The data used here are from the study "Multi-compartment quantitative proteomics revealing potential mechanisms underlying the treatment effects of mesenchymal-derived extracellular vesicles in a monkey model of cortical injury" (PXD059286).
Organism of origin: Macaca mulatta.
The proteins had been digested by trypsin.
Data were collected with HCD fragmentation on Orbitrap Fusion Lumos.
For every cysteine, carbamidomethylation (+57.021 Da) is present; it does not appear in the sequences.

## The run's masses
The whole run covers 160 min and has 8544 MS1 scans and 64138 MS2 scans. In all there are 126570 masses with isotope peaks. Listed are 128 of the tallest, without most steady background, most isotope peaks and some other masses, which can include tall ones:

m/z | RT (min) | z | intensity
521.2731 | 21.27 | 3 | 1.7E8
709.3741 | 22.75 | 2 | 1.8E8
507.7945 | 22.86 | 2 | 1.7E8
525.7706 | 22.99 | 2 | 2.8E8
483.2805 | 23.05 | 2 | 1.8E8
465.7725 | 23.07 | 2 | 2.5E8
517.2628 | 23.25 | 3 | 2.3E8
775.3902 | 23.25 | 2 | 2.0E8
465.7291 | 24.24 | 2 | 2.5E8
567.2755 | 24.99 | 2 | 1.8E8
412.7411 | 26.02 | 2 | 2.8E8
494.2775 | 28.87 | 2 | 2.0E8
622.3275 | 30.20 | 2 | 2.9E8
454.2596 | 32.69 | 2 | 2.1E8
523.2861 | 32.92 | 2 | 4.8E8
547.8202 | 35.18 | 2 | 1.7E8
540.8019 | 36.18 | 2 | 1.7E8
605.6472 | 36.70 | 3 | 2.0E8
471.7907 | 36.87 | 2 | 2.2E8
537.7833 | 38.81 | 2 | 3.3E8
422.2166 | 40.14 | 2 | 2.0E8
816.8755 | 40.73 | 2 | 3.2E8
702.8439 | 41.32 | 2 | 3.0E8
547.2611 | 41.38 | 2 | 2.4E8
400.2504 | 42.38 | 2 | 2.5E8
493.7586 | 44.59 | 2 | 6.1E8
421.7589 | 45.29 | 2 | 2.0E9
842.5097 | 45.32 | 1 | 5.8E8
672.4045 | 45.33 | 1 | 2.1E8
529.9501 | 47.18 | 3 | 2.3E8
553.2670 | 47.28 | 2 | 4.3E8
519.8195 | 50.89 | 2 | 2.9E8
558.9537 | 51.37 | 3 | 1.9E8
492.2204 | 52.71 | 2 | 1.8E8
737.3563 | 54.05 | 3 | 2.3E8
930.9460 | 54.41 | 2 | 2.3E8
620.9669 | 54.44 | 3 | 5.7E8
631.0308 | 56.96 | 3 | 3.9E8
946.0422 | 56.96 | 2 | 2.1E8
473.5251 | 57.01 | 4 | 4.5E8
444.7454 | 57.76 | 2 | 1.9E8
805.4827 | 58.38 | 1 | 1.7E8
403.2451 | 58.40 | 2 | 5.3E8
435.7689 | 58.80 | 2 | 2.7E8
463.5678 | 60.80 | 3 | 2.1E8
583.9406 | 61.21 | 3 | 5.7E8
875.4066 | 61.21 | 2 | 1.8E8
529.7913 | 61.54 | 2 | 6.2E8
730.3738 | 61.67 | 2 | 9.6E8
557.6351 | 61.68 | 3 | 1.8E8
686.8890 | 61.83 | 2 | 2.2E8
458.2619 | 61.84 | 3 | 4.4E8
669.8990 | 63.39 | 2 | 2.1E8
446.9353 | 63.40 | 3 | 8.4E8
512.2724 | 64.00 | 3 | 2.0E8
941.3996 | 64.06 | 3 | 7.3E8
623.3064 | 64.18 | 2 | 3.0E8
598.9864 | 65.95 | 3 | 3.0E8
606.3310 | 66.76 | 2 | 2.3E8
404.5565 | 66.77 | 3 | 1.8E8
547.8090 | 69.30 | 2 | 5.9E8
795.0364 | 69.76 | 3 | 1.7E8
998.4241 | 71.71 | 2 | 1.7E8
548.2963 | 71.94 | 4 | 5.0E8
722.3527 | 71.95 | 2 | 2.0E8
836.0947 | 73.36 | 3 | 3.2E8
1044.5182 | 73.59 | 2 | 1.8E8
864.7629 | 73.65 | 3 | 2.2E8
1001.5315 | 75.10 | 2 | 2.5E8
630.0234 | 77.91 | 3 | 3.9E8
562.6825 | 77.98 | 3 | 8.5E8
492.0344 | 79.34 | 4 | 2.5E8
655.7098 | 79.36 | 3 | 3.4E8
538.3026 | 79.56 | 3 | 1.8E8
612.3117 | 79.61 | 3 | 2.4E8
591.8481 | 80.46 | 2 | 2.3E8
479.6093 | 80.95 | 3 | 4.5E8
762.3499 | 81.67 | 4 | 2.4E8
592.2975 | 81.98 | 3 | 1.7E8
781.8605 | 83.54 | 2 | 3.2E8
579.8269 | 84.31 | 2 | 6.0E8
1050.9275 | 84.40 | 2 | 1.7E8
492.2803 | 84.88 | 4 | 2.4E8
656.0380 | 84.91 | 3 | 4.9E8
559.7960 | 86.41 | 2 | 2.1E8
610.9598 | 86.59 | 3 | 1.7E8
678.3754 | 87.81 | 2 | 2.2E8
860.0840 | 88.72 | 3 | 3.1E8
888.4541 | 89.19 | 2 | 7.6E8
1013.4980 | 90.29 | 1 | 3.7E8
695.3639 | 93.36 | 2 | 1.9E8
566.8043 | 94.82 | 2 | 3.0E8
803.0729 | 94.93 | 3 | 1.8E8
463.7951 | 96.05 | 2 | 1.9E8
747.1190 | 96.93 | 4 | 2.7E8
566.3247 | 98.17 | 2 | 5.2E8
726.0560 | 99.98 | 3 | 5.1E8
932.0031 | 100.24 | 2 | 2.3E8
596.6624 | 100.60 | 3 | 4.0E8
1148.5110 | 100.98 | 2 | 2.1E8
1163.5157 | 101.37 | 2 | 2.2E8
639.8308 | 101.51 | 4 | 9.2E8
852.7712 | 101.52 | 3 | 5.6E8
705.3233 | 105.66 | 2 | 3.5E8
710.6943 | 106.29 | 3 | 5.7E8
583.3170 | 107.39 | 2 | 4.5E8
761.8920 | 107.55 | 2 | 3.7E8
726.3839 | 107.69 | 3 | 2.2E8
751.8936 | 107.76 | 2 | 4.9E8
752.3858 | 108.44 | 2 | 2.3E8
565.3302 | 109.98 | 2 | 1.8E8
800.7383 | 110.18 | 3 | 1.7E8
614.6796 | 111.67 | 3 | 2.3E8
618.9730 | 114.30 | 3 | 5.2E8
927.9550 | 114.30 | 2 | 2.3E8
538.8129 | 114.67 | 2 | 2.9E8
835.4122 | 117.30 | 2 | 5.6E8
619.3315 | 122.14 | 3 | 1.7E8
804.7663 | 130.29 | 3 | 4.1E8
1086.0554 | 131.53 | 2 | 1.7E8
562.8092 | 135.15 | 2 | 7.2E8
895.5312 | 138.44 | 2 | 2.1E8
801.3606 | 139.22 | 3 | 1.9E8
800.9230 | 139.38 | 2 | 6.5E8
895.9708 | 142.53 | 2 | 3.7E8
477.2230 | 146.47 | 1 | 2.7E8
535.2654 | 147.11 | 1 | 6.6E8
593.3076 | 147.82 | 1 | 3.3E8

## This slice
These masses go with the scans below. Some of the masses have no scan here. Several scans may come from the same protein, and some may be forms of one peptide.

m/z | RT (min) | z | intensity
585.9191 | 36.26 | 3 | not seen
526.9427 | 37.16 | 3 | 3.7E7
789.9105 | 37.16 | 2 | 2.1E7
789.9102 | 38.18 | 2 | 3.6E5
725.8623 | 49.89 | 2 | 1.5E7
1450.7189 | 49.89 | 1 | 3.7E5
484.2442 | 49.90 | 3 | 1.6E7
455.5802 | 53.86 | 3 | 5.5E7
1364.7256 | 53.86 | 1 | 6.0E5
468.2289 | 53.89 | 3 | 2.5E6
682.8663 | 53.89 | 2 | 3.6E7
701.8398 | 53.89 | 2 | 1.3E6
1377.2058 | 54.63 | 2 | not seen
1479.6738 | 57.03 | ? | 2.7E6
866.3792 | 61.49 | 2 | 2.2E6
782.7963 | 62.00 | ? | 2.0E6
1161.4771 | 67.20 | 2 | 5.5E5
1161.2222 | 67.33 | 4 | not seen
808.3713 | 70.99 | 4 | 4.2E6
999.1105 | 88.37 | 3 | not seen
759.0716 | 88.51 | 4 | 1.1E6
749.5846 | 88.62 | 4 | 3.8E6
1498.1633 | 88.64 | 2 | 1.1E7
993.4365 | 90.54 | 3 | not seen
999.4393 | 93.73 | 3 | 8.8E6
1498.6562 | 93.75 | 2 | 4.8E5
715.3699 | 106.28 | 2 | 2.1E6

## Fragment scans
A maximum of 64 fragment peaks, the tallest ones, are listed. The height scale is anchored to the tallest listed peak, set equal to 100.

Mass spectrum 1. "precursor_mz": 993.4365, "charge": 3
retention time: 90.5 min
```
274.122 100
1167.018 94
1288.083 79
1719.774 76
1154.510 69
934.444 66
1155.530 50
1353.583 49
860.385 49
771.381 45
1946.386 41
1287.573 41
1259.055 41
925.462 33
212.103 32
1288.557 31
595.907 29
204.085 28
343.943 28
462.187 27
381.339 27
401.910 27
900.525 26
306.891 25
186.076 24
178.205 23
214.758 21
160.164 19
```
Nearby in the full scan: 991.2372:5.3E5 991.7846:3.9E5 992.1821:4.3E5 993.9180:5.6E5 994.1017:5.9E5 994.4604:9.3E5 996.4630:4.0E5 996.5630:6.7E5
Putative IDs: {"LCMGPSPNLCEPN(-17.03)NKEGYYGYTGAFR": 0.20, "LCMGPSPNLCEPNN(-17.03)KEGYYGYTGAFR": 0.20}
The fragments leave the site open.
Peak assignments for the first candidate:
212.103 → int(PN)
274.122 → b2+
462.187 → b4+
771.381 → y7+
860.385 → y15++
934.444 → y8+
1167.018 → y20++
1259.055 → y22++
1287.573 → y23++
1288.083 → y23++ 13C
1719.774 → y15+

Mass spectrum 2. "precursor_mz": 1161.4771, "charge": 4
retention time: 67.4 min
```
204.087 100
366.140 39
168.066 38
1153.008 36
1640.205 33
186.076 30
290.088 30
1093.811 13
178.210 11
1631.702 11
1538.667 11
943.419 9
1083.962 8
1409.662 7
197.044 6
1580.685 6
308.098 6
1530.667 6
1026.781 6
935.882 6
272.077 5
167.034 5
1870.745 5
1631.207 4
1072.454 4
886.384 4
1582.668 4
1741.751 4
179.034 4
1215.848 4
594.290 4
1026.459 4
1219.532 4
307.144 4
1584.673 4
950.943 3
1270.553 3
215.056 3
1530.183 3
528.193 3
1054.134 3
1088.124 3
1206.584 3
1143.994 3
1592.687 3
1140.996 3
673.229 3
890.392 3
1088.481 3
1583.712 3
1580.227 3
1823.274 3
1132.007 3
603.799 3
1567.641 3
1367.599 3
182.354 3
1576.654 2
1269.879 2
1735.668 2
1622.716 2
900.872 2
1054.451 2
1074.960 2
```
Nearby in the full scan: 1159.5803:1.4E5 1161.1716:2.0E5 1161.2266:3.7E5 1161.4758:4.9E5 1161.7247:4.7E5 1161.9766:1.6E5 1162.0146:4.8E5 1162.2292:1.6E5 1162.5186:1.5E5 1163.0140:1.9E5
Putative IDs: no confident match

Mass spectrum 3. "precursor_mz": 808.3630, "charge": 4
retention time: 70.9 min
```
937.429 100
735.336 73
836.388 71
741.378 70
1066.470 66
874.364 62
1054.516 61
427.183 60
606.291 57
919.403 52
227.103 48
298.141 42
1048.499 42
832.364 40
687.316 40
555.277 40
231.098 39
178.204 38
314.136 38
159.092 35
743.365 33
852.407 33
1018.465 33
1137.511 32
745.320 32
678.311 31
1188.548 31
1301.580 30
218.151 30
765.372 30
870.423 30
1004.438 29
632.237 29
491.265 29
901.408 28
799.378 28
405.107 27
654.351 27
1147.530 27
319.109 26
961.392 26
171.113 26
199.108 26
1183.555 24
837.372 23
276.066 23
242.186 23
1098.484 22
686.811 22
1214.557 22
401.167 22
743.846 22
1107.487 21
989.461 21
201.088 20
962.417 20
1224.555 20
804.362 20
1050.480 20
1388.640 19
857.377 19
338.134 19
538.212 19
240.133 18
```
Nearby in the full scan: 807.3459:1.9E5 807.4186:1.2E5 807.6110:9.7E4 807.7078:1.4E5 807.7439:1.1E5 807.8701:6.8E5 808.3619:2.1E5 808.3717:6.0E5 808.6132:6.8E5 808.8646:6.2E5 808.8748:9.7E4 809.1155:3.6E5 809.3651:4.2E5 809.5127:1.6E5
Putative IDs: {"LKCDEWSVNSAGKIECESAETTEDCIAK": 0.90}
Peak assignments:
159.092 → W immonium
218.151 → y2+
242.186 → b2+
405.107 → int(CDE)
491.265 → y4+
606.291 → y5+
735.336 → y6+
832.364 → b6+
836.388 → y7+
919.403 → b7+
937.429 → y8+
962.417 → y17-NH3++
1018.465 → b8+
1066.470 → y9+
1098.484 → y20-NH3++
1137.511 → y10+
1224.555 → y11+

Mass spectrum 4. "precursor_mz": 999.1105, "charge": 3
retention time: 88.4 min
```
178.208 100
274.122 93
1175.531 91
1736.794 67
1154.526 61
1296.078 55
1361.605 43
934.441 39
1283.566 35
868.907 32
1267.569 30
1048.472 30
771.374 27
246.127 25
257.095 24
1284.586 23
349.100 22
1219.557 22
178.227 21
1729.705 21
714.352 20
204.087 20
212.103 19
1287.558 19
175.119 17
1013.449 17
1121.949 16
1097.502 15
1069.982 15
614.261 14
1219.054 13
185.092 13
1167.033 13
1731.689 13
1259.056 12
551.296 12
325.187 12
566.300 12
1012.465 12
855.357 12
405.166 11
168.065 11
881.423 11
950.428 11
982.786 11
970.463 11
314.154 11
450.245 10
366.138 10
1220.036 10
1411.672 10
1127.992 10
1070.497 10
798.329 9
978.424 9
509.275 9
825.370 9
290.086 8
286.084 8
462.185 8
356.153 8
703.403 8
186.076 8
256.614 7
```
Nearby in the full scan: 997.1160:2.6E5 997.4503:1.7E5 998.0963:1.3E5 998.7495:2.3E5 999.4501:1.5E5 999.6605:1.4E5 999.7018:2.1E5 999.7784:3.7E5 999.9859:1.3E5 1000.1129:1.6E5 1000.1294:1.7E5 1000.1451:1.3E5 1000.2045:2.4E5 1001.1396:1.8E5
Putative IDs: {"LCMGPSPNLCEPNNKEGYYGYTGAFR": 0.99}
Peak assignments:
175.119 → y1+
185.092 → int(PS)
212.103 → int(PN)
246.127 → a2+
274.122 → b2+
325.187 → int(PNL)
349.100 → int(CMG)
405.166 → b3+
450.245 → y4+
462.185 → b4+
509.275 → int(PSPNL)
551.296 → y5+
614.261 → int(PNLCE)
714.352 → y6+
771.374 → y7+
868.907 → y15++
934.441 → y8+
970.463 → b9+
1013.449 → y17++
1069.982 → y18++
1097.502 → y9+
1154.526 → y10+
1167.033 → y20-NH3++
1175.531 → y20++
1219.054 → y21++
1219.557 → y21++ 13C
1259.056 → y22-NH3++
1267.569 → y22++
1283.566 → y11+
1287.558 → y23-NH3++
1296.078 → y23++
1361.605 → y24++
1411.672 → y12+
1736.794 → y15+

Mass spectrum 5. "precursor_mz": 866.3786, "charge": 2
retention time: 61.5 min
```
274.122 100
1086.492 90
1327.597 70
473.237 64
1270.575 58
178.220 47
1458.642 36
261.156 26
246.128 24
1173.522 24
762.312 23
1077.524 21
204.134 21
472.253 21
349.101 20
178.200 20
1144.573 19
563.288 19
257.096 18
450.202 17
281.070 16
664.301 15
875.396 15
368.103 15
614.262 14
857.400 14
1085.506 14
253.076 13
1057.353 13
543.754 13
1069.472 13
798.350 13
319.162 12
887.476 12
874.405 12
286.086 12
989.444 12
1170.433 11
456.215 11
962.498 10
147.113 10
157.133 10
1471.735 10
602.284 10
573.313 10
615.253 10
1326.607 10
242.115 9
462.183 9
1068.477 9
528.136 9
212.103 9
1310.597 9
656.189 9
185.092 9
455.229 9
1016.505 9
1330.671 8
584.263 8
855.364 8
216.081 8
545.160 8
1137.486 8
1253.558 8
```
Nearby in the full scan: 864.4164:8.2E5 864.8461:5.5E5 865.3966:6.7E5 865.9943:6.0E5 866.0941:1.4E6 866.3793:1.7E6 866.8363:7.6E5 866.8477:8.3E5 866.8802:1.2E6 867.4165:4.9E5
Against scan 4, the neutral mass is about 1263.57 Da lighter. Shared peaks include scan 4's b2+ and b4+. Moved by the same mass, divided by the ion's charge: that scan's y15+ to 473.237 (y4+ here), y20++ to 543.754 (y9++ here), y23++ to 664.301 (y12++ here).
Putative IDs: {"LCMGPSPNLCEPN(+0.98)NK": 0.85, "LCMGPSPNLCEPNN(+0.98)K": 0.10}
The fragments leave the site open.
Peak assignments for the first candidate:
147.113 → y1+
185.092 → int(PS)
212.103 → int(PN)
242.115 → int(GPS)
246.128 → a2+
261.156 → y2+
274.122 → b2+
349.101 → int(CMG)
455.229 → y4-H2O+
456.215 → y4-NH3+
462.183 → b4+
473.237 → y4+
543.754 → y9++
584.263 → y5-H2O+
602.284 → y5+
614.262 → int(PNLCE)
664.301 → y12++
762.312 → y6+
875.396 → y7+
989.444 → y8+
1068.477 → y9-H2O+
1069.472 → y9-NH3+
1086.492 → y9+
1173.522 → y10+
1253.558 → y11-NH3+
1270.575 → y11+
1327.597 → y12+
1458.642 → y13+

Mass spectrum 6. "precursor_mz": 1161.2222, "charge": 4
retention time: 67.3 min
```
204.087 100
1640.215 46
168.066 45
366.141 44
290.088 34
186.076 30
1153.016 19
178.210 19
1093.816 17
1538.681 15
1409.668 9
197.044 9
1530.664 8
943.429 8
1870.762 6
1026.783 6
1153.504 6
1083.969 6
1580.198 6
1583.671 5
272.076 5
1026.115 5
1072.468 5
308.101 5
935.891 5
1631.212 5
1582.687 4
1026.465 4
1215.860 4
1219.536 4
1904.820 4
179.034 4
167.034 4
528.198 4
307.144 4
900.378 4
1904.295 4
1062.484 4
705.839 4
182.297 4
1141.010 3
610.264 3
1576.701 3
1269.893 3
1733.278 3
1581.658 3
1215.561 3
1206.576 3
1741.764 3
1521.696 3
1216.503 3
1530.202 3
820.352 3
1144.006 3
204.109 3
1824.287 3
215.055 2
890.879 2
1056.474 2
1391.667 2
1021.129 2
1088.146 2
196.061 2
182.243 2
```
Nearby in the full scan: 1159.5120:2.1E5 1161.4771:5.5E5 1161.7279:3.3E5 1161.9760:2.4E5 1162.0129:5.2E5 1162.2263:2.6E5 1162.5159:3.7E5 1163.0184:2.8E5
Putative IDs: none found

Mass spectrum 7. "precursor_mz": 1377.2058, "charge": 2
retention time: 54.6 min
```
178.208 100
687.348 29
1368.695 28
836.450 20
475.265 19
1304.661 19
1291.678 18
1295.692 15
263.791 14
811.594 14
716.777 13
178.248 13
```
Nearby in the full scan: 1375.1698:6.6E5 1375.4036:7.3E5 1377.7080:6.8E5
Putative IDs: {"GDVAFVKHQTVLQNTEGKNPDAWAK": 0.60}
Peak assignments:
475.265 → y4+
687.348 → y6+
836.450 → b8-H2O+
1295.692 → b12+
1368.695 → prec-NH3++

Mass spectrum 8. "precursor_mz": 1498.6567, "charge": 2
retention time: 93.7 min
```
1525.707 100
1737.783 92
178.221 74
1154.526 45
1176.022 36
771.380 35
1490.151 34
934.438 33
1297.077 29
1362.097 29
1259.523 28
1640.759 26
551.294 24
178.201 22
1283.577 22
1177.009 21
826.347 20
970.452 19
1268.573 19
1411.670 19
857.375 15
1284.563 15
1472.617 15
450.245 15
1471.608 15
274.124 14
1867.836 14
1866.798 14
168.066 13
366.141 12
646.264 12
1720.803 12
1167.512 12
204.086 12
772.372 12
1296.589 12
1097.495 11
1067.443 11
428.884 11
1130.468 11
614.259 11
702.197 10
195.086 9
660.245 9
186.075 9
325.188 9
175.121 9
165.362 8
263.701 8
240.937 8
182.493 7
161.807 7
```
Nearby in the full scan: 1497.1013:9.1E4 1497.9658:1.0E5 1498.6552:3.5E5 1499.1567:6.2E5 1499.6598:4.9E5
Relative to scan 4, this peptide measures about 0.99 Da heavier. Recurring here: that scan's y4+, y5+, y7+, y8+, y9+, y10+, y11+ and y12+. Shifted by that mass, divided by the ion's charge: that scan's y15+ to 1737.783, y20++ to 1176.022, y23++ to 1296.589, y24++ to 1362.097.
Putative IDs: {"LCMGPSPNLCEPN(+0.98)NKEGYYGYTGAFR": 0.90, "LCMGPSPNLCEPNN(+0.98)KEGYYGYTGAFR": 0.05}
The fragments leave the site open.
Peak assignments for the first candidate:
175.121 → y1+
274.124 → b2+
325.188 → int(PNL)
450.245 → y4+
551.294 → y5+
614.259 → int(PNLCE)
646.264 → b6+
771.380 → y7+
857.375 → b8+
934.438 → y8+
970.452 → b9+
1097.495 → y9+
1130.468 → b10+
1154.526 → y10+
1167.512 → y20-NH3++
1176.022 → y20++
1259.523 → b11+
1283.577 → y11+
1296.589 → y23++
1362.097 → y24++
1411.670 → y12+
1471.608 → b13+
1472.617 → b13+ 13C
1490.151 → prec-NH3++
1525.707 → y13+
1640.759 → y14+
1737.783 → y15+
1866.798 → y16+

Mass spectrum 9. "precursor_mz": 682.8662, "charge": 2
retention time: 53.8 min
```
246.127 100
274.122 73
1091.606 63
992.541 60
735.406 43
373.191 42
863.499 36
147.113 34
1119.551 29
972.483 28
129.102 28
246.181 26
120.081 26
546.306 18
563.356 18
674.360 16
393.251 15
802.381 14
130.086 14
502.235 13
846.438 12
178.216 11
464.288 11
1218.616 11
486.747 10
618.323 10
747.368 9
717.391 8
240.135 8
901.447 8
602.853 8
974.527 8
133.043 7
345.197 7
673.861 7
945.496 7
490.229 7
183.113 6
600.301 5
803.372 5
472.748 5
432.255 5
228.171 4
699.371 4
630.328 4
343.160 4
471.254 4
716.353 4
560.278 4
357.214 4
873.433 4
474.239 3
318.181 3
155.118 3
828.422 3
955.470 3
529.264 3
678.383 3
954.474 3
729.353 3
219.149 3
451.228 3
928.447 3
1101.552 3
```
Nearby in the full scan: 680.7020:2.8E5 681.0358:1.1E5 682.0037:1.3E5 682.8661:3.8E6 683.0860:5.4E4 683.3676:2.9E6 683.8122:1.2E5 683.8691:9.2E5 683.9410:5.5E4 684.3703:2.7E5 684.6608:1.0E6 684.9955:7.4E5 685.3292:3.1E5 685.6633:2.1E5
Putative IDs: {"CLVEKGDVAFVK": 0.99}
Peak assignments:
120.081 → F immonium
129.102 → y1-H2O+
130.086 → y1-NH3+
133.043 → a1+
147.113 → y1+
228.171 → y2-H2O+
246.127 → a2+
246.181 → y2+
274.122 → b2+
318.181 → int(VAF)
343.160 → int(GDVA)
345.197 → a3+
357.214 → int(VEK)
373.191 → b3+
393.251 → y3+
432.255 → y8++
451.228 → b8++
464.288 → y4+
474.239 → a4+
486.747 → b9++
502.235 → b4+
546.306 → y10++
560.278 → b10++
563.356 → y5+
602.853 → y11++
630.328 → b5+
673.861 → prec-H2O++
674.360 → prec-NH3++
678.383 → y6+
717.391 → y7-H2O+
735.406 → y7+
802.381 → b7+
863.499 → y8+
901.447 → b8+
954.474 → b9-H2O+
955.470 → b9-H2O+ 13C
972.483 → b9+
974.527 → y9-H2O+
992.541 → y9+
1091.606 → y10+
1101.552 → b10-H2O+
1119.551 → b10+
1218.616 → b11+

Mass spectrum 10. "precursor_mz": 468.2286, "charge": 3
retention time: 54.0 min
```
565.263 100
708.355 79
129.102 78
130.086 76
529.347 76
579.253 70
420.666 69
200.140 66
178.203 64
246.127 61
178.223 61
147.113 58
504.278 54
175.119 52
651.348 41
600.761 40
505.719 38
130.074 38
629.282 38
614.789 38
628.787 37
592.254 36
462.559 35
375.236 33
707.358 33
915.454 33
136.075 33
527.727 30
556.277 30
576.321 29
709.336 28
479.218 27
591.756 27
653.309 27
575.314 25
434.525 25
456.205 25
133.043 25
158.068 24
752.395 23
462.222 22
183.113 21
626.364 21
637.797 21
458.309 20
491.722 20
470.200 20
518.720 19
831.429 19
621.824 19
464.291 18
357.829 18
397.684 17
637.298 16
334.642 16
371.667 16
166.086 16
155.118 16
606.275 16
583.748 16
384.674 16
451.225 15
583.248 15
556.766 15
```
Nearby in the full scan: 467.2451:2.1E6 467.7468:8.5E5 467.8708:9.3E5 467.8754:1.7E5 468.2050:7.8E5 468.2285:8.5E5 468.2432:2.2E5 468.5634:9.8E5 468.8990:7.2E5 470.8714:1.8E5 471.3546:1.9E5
Against scan 9, the neutral mass is about 37.95 Da heavier. Shared peaks include that scan's y1+ and y4+. Shifted by that mass, divided by the ion's charge: scan 9's b8++ to 470.200, b9++ to 505.719, b10++ to 579.253, y8++ to 451.225, y11++ to 621.824.
Putative IDs: {"CLVEKGDVAFVK and a calcium ion in place of two protons (+37.947 Da), position not fixed by the fragments": 0.90}
Peak assignments:
129.102 → y1-H2O+
130.086 → y1-NH3+
133.043 → a1+
147.113 → y1+
246.127 → a2+
375.236 → y3-H2O+
420.666 → b7++
451.225 → y8++
462.222 → prec-H2O+++
462.559 → prec-NH3+++
464.291 → y4+
470.200 → b8++
505.719 → b9++
556.277 → y10-H2O++
556.766 → y10-NH3++
579.253 → b10++
621.824 → y11++
628.787 → b11++

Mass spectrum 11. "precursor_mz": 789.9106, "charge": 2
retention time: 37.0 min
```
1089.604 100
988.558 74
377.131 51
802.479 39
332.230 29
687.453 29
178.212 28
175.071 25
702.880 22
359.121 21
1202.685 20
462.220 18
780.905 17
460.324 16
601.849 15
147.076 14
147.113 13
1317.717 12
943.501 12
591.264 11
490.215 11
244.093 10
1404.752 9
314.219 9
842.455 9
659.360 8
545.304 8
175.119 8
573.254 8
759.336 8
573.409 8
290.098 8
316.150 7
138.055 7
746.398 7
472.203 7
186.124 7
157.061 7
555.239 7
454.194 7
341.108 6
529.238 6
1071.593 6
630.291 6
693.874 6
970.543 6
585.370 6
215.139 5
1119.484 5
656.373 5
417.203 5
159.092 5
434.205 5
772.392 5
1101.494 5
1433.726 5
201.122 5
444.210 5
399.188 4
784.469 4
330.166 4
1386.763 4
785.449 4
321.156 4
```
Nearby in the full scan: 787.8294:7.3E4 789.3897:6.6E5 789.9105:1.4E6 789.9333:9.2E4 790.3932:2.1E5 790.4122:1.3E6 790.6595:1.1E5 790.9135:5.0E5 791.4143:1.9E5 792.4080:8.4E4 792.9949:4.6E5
Putative IDs: {"SSSDLTWDNLKGKK": 0.99}
Peak assignments:
147.076 → a2+
147.113 → y1+
157.061 → b2-H2O+
159.092 → W immonium
175.071 → b2+
186.124 → int(KG)
215.139 → int(LT)
244.093 → b3-H2O+
290.098 → int(SSD)
314.219 → y3-H2O+
316.150 → int(SDL)
330.166 → int(DLT)
332.230 → y3+
359.121 → b4-H2O+
377.131 → b4+
460.324 → y4+
462.220 → a5+
472.203 → b5-H2O+
490.215 → b5+
529.238 → int(WDNL)
545.304 → y9++
573.254 → b6-H2O+
573.409 → y5+
591.264 → b6+
601.849 → y10++
659.360 → y11++
687.453 → y6+
693.874 → y12-H2O++
702.880 → y12++
746.398 → y13++
759.336 → b7-H2O+
780.905 → prec-H2O++
784.469 → y7-H2O+
785.449 → y7-NH3+
802.479 → y7+
970.543 → y8-H2O+
988.558 → y8+
1071.593 → y9-H2O+
1089.604 → y9+
1101.494 → b10-H2O+
1119.484 → b10+
1202.685 → y10+
1317.717 → y11+
1404.752 → y12+

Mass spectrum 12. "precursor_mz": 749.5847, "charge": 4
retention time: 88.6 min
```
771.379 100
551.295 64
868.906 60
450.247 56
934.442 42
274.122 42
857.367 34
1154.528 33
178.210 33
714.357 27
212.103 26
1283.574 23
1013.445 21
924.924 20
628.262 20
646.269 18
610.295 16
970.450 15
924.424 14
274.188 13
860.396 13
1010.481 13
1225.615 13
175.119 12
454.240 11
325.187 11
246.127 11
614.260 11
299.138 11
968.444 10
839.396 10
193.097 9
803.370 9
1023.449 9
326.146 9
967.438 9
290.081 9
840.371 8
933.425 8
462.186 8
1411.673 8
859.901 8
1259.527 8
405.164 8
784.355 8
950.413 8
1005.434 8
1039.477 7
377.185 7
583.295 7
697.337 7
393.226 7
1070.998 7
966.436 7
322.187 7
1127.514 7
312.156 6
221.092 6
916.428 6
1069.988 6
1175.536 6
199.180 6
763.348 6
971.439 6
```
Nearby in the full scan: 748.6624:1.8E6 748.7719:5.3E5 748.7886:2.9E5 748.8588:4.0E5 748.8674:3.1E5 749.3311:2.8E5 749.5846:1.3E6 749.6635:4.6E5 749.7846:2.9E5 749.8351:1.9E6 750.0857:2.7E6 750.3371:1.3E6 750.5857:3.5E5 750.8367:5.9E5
Same neutral mass as scan 4, at another charge and at about the same time. The peaks in common include that scan's y8+, y10+, y11+, y12+, y15++, y17++, y18++ and y20++.
Putative IDs: {"LCMGPSPNLCEPNNKEGYYGYTGAFR": 0.99}
Peak assignments:
175.119 → y1+
193.097 → int(GY-CO)
212.103 → int(PN)
221.092 → int(GY)
246.127 → a2+
274.122 → b2+
290.081 → int(CE)
322.187 → y2+
325.187 → int(PNL)
326.146 → int(PNN)
377.185 → y7-H2O++
393.226 → y3+
405.164 → b3+
450.247 → y4+
454.240 → int(PNNK)
462.186 → b4+
551.295 → y5+
614.260 → int(PNLCE)
628.262 → b6-H2O+
646.269 → b6+
697.337 → y6-NH3+
714.357 → y6+
771.379 → y7+
857.367 → b8+
859.901 → y15-H2O++
860.396 → y15-NH3++
868.906 → y15++
916.428 → y8-H2O+
924.424 → y16-H2O++
924.924 → y16-NH3++
933.425 → y16++
934.442 → y8+
970.450 → b9+
1013.445 → y17++
1069.988 → y18++
1154.528 → y10+
1175.536 → y20++
1259.527 → b11+
1283.574 → y11+
1411.673 → y12+

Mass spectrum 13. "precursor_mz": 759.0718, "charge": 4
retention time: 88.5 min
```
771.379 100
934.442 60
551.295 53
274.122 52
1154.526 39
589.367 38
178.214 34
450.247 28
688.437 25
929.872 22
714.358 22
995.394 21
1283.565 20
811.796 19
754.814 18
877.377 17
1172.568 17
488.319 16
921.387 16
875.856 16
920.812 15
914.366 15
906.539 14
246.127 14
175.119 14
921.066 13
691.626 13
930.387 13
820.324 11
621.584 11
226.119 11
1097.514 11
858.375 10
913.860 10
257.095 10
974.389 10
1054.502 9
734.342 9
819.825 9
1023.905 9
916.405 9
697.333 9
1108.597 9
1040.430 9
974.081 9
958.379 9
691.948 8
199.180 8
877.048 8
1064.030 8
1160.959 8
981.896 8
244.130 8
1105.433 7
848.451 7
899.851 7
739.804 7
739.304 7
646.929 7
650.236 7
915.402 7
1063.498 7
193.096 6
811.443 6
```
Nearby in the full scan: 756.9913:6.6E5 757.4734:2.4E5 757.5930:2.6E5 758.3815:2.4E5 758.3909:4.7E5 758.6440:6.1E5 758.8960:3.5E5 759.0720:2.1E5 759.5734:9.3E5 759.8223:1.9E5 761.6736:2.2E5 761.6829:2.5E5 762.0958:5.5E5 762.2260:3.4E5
Putative IDs: {"LCMGPSPNLCEPNNKEGYYGYTGAFR with a calcium ion in place of two protons (+37.947 Da) (unlocalised)": 0.40}
Peak assignments:
175.119 → y1+
246.127 → a2+
274.122 → b2+
450.247 → y4+
551.295 → y5+
697.333 → y6-NH3+
714.358 → y6+
754.814 → prec-NH3++++
771.379 → y7+
875.856 → b15++
877.048 → y23+++
877.377 → y23+++ 13C
934.442 → y8+
1023.905 → y17-NH3++
1097.514 → y9+
1154.526 → y10+
1283.565 → y11+

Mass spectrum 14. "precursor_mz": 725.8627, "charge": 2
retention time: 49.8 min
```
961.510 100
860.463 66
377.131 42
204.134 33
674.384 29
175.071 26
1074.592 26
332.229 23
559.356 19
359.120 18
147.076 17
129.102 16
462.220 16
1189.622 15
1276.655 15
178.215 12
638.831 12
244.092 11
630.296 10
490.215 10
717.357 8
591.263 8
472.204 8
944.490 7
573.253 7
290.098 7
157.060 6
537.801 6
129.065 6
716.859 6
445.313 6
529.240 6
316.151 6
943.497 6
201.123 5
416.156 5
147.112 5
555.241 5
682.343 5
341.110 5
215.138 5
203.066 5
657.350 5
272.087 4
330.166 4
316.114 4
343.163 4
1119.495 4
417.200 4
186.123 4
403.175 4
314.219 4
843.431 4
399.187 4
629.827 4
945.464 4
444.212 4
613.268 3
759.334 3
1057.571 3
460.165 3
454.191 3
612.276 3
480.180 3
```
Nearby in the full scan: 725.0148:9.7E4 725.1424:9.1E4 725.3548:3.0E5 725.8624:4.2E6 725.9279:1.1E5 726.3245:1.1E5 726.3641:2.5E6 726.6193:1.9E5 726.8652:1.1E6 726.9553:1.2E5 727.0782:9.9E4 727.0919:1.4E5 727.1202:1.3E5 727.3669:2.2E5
Against scan 11, this peptide measures about 128.10 Da lighter. The peaks in common include scan 11's b2+, b4+, b5+, b6+, b10+ and y1+. Moved by the same mass: that scan's y3+ to 204.134 (y2+ here), y4+ to 332.229 (y3+ here), y5+ to 445.313 (y4+ here), y6+ to 559.356 (y5+ here), y7+ to 674.384 (y6+ here).
Putative IDs: {"SSSDLTWDNLKGK": 0.99}
Peak assignments:
129.102 → y1-H2O+
147.076 → a2+
147.112 → y1+
157.060 → b2-H2O+
175.071 → b2+
186.123 → y2-H2O+
203.066 → int(SD)
204.134 → y2+
215.138 → int(LT)
244.092 → b3-H2O+
272.087 → int(SSD-H2O)
290.098 → int(SSD)
314.219 → y3-H2O+
316.151 → int(SDL)
330.166 → int(DLT)
332.229 → y3+
343.163 → int(DNL)
359.120 → b4-H2O+
377.131 → b4+
416.156 → int(WDN)
417.200 → int(SDLT)
445.313 → y4+
462.220 → a5+
472.204 → b5-H2O+
490.215 → b5+
529.240 → int(WDNL)
537.801 → y9++
559.356 → y5+
573.253 → b6-H2O+
591.263 → b6+
629.827 → y11-H2O++
638.831 → y11++
674.384 → y6+
682.343 → y12++
716.859 → prec-H2O++
717.357 → prec-H2O++ 13C
759.334 → b7-H2O+
843.431 → y7-NH3+
860.463 → y7+
943.497 → y8-H2O+
944.490 → y8-NH3+
961.510 → y8+
1057.571 → y9-NH3+
1074.592 → y9+
1119.495 → b10+
1189.622 → y10+
1276.655 → y11+

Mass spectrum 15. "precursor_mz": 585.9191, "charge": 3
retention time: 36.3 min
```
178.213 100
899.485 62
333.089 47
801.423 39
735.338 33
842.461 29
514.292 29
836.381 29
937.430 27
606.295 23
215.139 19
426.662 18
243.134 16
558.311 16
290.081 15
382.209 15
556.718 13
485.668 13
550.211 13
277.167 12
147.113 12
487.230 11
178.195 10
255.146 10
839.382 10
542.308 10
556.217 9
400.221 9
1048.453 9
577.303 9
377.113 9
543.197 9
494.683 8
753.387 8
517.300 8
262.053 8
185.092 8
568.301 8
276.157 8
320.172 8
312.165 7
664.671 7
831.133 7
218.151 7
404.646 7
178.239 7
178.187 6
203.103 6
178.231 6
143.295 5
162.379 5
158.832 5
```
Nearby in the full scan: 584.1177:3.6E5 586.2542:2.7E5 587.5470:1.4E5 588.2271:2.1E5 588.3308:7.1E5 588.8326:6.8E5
Compared with scan 3, the neutral mass is about 1474.69 Da lighter. Recurring here: scan 3's y2+, y5+, y6+, y7+ and y8+.
Putative IDs: {"IECESAETTEDCIAK": 0.99}
Peak assignments:
147.113 → y1+
215.139 → a2+
218.151 → y2+
243.134 → b2+
377.113 → int(CES)
606.295 → y5+
735.338 → y6+
836.381 → y7+
937.430 → y8+
1048.453 → y9-H2O+

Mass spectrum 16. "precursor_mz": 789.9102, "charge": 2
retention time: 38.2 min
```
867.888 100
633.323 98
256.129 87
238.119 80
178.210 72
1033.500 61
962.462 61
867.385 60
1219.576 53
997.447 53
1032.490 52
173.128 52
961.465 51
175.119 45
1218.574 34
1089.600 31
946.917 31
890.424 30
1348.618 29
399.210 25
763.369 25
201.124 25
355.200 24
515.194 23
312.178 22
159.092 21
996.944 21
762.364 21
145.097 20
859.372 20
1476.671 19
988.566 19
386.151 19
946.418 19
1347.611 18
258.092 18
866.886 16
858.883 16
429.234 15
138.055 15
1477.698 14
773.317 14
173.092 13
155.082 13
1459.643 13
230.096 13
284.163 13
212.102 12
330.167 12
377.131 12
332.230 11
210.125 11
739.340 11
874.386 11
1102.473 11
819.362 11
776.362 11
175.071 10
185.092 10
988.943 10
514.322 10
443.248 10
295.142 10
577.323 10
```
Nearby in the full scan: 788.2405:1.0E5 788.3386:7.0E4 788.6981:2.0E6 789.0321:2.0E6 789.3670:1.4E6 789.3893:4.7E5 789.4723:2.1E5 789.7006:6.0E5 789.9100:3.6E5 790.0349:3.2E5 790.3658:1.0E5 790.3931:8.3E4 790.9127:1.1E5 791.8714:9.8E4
The same precursor as scan 11. Shared peaks include that scan's b2+, b4+, y3+, y8+ and y9+.
Putative IDs: {"SSSDLTWDNLKGKK": 0.90}
Peak assignments:
159.092 → W immonium
175.071 → b2+
332.230 → y3+
377.131 → b4+
988.566 → y8+
1089.600 → y9+
1102.473 → b10-NH3+
Further peaks fit a co-eluting peptide: ATTVTGTPCQEWAAQEPHSHR/3 at m/z 788.70, with b2+ 173.092, y1+ 175.119, y2+ 312.178, y3+ 399.210, y5+ 633.323, y6+ 762.364, y7+ 890.424, y8+ 961.465, y9+ 1032.490, y10+ 1218.574, y11+ 1347.611

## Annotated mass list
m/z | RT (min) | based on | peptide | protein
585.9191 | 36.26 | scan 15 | IECESAETTEDCIAK | Serotransferrin (A0A5K1UJL3)
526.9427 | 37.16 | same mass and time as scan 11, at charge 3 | SSSDLTWDNLKGKK | Serotransferrin (A0A5K1UJL3)
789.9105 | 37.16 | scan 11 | SSSDLTWDNLKGKK | Serotransferrin (A0A5K1UJL3)
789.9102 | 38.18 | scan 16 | SSSDLTWDNLKGKK | Serotransferrin (A0A5K1UJL3)
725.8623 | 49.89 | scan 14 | SSSDLTWDNLKGK | Serotransferrin (A0A5K1UJL3)
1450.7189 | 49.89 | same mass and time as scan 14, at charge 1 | SSSDLTWDNLKGK | Serotransferrin (A0A5K1UJL3)
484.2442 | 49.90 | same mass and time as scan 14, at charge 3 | SSSDLTWDNLKGK | Serotransferrin (A0A5K1UJL3)
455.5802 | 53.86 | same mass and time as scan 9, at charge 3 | CLVEKGDVAFVK | Serotransferrin (A0A5K1UJL3)
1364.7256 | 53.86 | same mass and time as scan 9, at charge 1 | CLVEKGDVAFVK | Serotransferrin (A0A5K1UJL3)
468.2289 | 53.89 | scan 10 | CLVEKGDVAFVK, carrying a calcium ion in place of two protons (+37.947 Da) at an undetermined site | Serotransferrin (A0A5K1UJL3)
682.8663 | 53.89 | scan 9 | CLVEKGDVAFVK | Serotransferrin (A0A5K1UJL3)
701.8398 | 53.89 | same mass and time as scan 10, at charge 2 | CLVEKGDVAFVK and a calcium ion in place of two protons (+37.947 Da), position not fixed by the fragments | Serotransferrin (A0A5K1UJL3)
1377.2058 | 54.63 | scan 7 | GDVAFVKHQTVLQNTEGKNPDAWAK (uncertain) | Serotransferrin (A0A5K1UJL3), if the peptide is right
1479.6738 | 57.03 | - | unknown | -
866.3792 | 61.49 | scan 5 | LCMGPSPNLCEPN(+0.98)NK (site uncertain) | Serotransferrin (A0A5K1UJL3)
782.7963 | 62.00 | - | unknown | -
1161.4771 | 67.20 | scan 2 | unknown | -
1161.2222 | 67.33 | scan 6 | unknown | -
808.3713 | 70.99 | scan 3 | LKCDEWSVNSAGKIECESAETTEDCIAK | Serotransferrin (A0A5K1UJL3)
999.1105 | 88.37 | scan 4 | LCMGPSPNLCEPNNKEGYYGYTGAFR | Serotransferrin (A0A5K1UJL3)
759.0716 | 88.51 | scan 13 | LCMGPSPNLCEPNNKEGYYGYTGAFR plus a calcium ion in place of two protons (+37.947 Da), site not determined (only a guess) | Serotransferrin (A0A5K1UJL3), if the peptide is right
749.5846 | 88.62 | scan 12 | LCMGPSPNLCEPNNKEGYYGYTGAFR | Serotransferrin (A0A5K1UJL3)
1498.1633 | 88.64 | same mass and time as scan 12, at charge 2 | LCMGPSPNLCEPNNKEGYYGYTGAFR | Serotransferrin (A0A5K1UJL3)
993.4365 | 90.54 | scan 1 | LCMGPSPNLCEPN(-17.03)NKEGYYGYTGAFR (only a guess) | Serotransferrin (A0A5K1UJL3), if the peptide is right
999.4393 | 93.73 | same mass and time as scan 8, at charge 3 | LCMGPSPNLCEPN(+0.98)NKEGYYGYTGAFR (site uncertain) | Serotransferrin (A0A5K1UJL3)
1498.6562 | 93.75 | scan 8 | LCMGPSPNLCEPN(+0.98)NKEGYYGYTGAFR (site uncertain) | Serotransferrin (A0A5K1UJL3)
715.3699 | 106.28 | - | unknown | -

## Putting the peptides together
- Scans 3, 4, 5, 8, 9, 10, 11, 12, 14, 15 and 16: 7 peptides of Serotransferrin (TF, A0A5K1UJL3). These scans cover residues 372-399, 454-467 and 516-553 of its 698 residues. Scans 1, 7 and 13 may belong here too.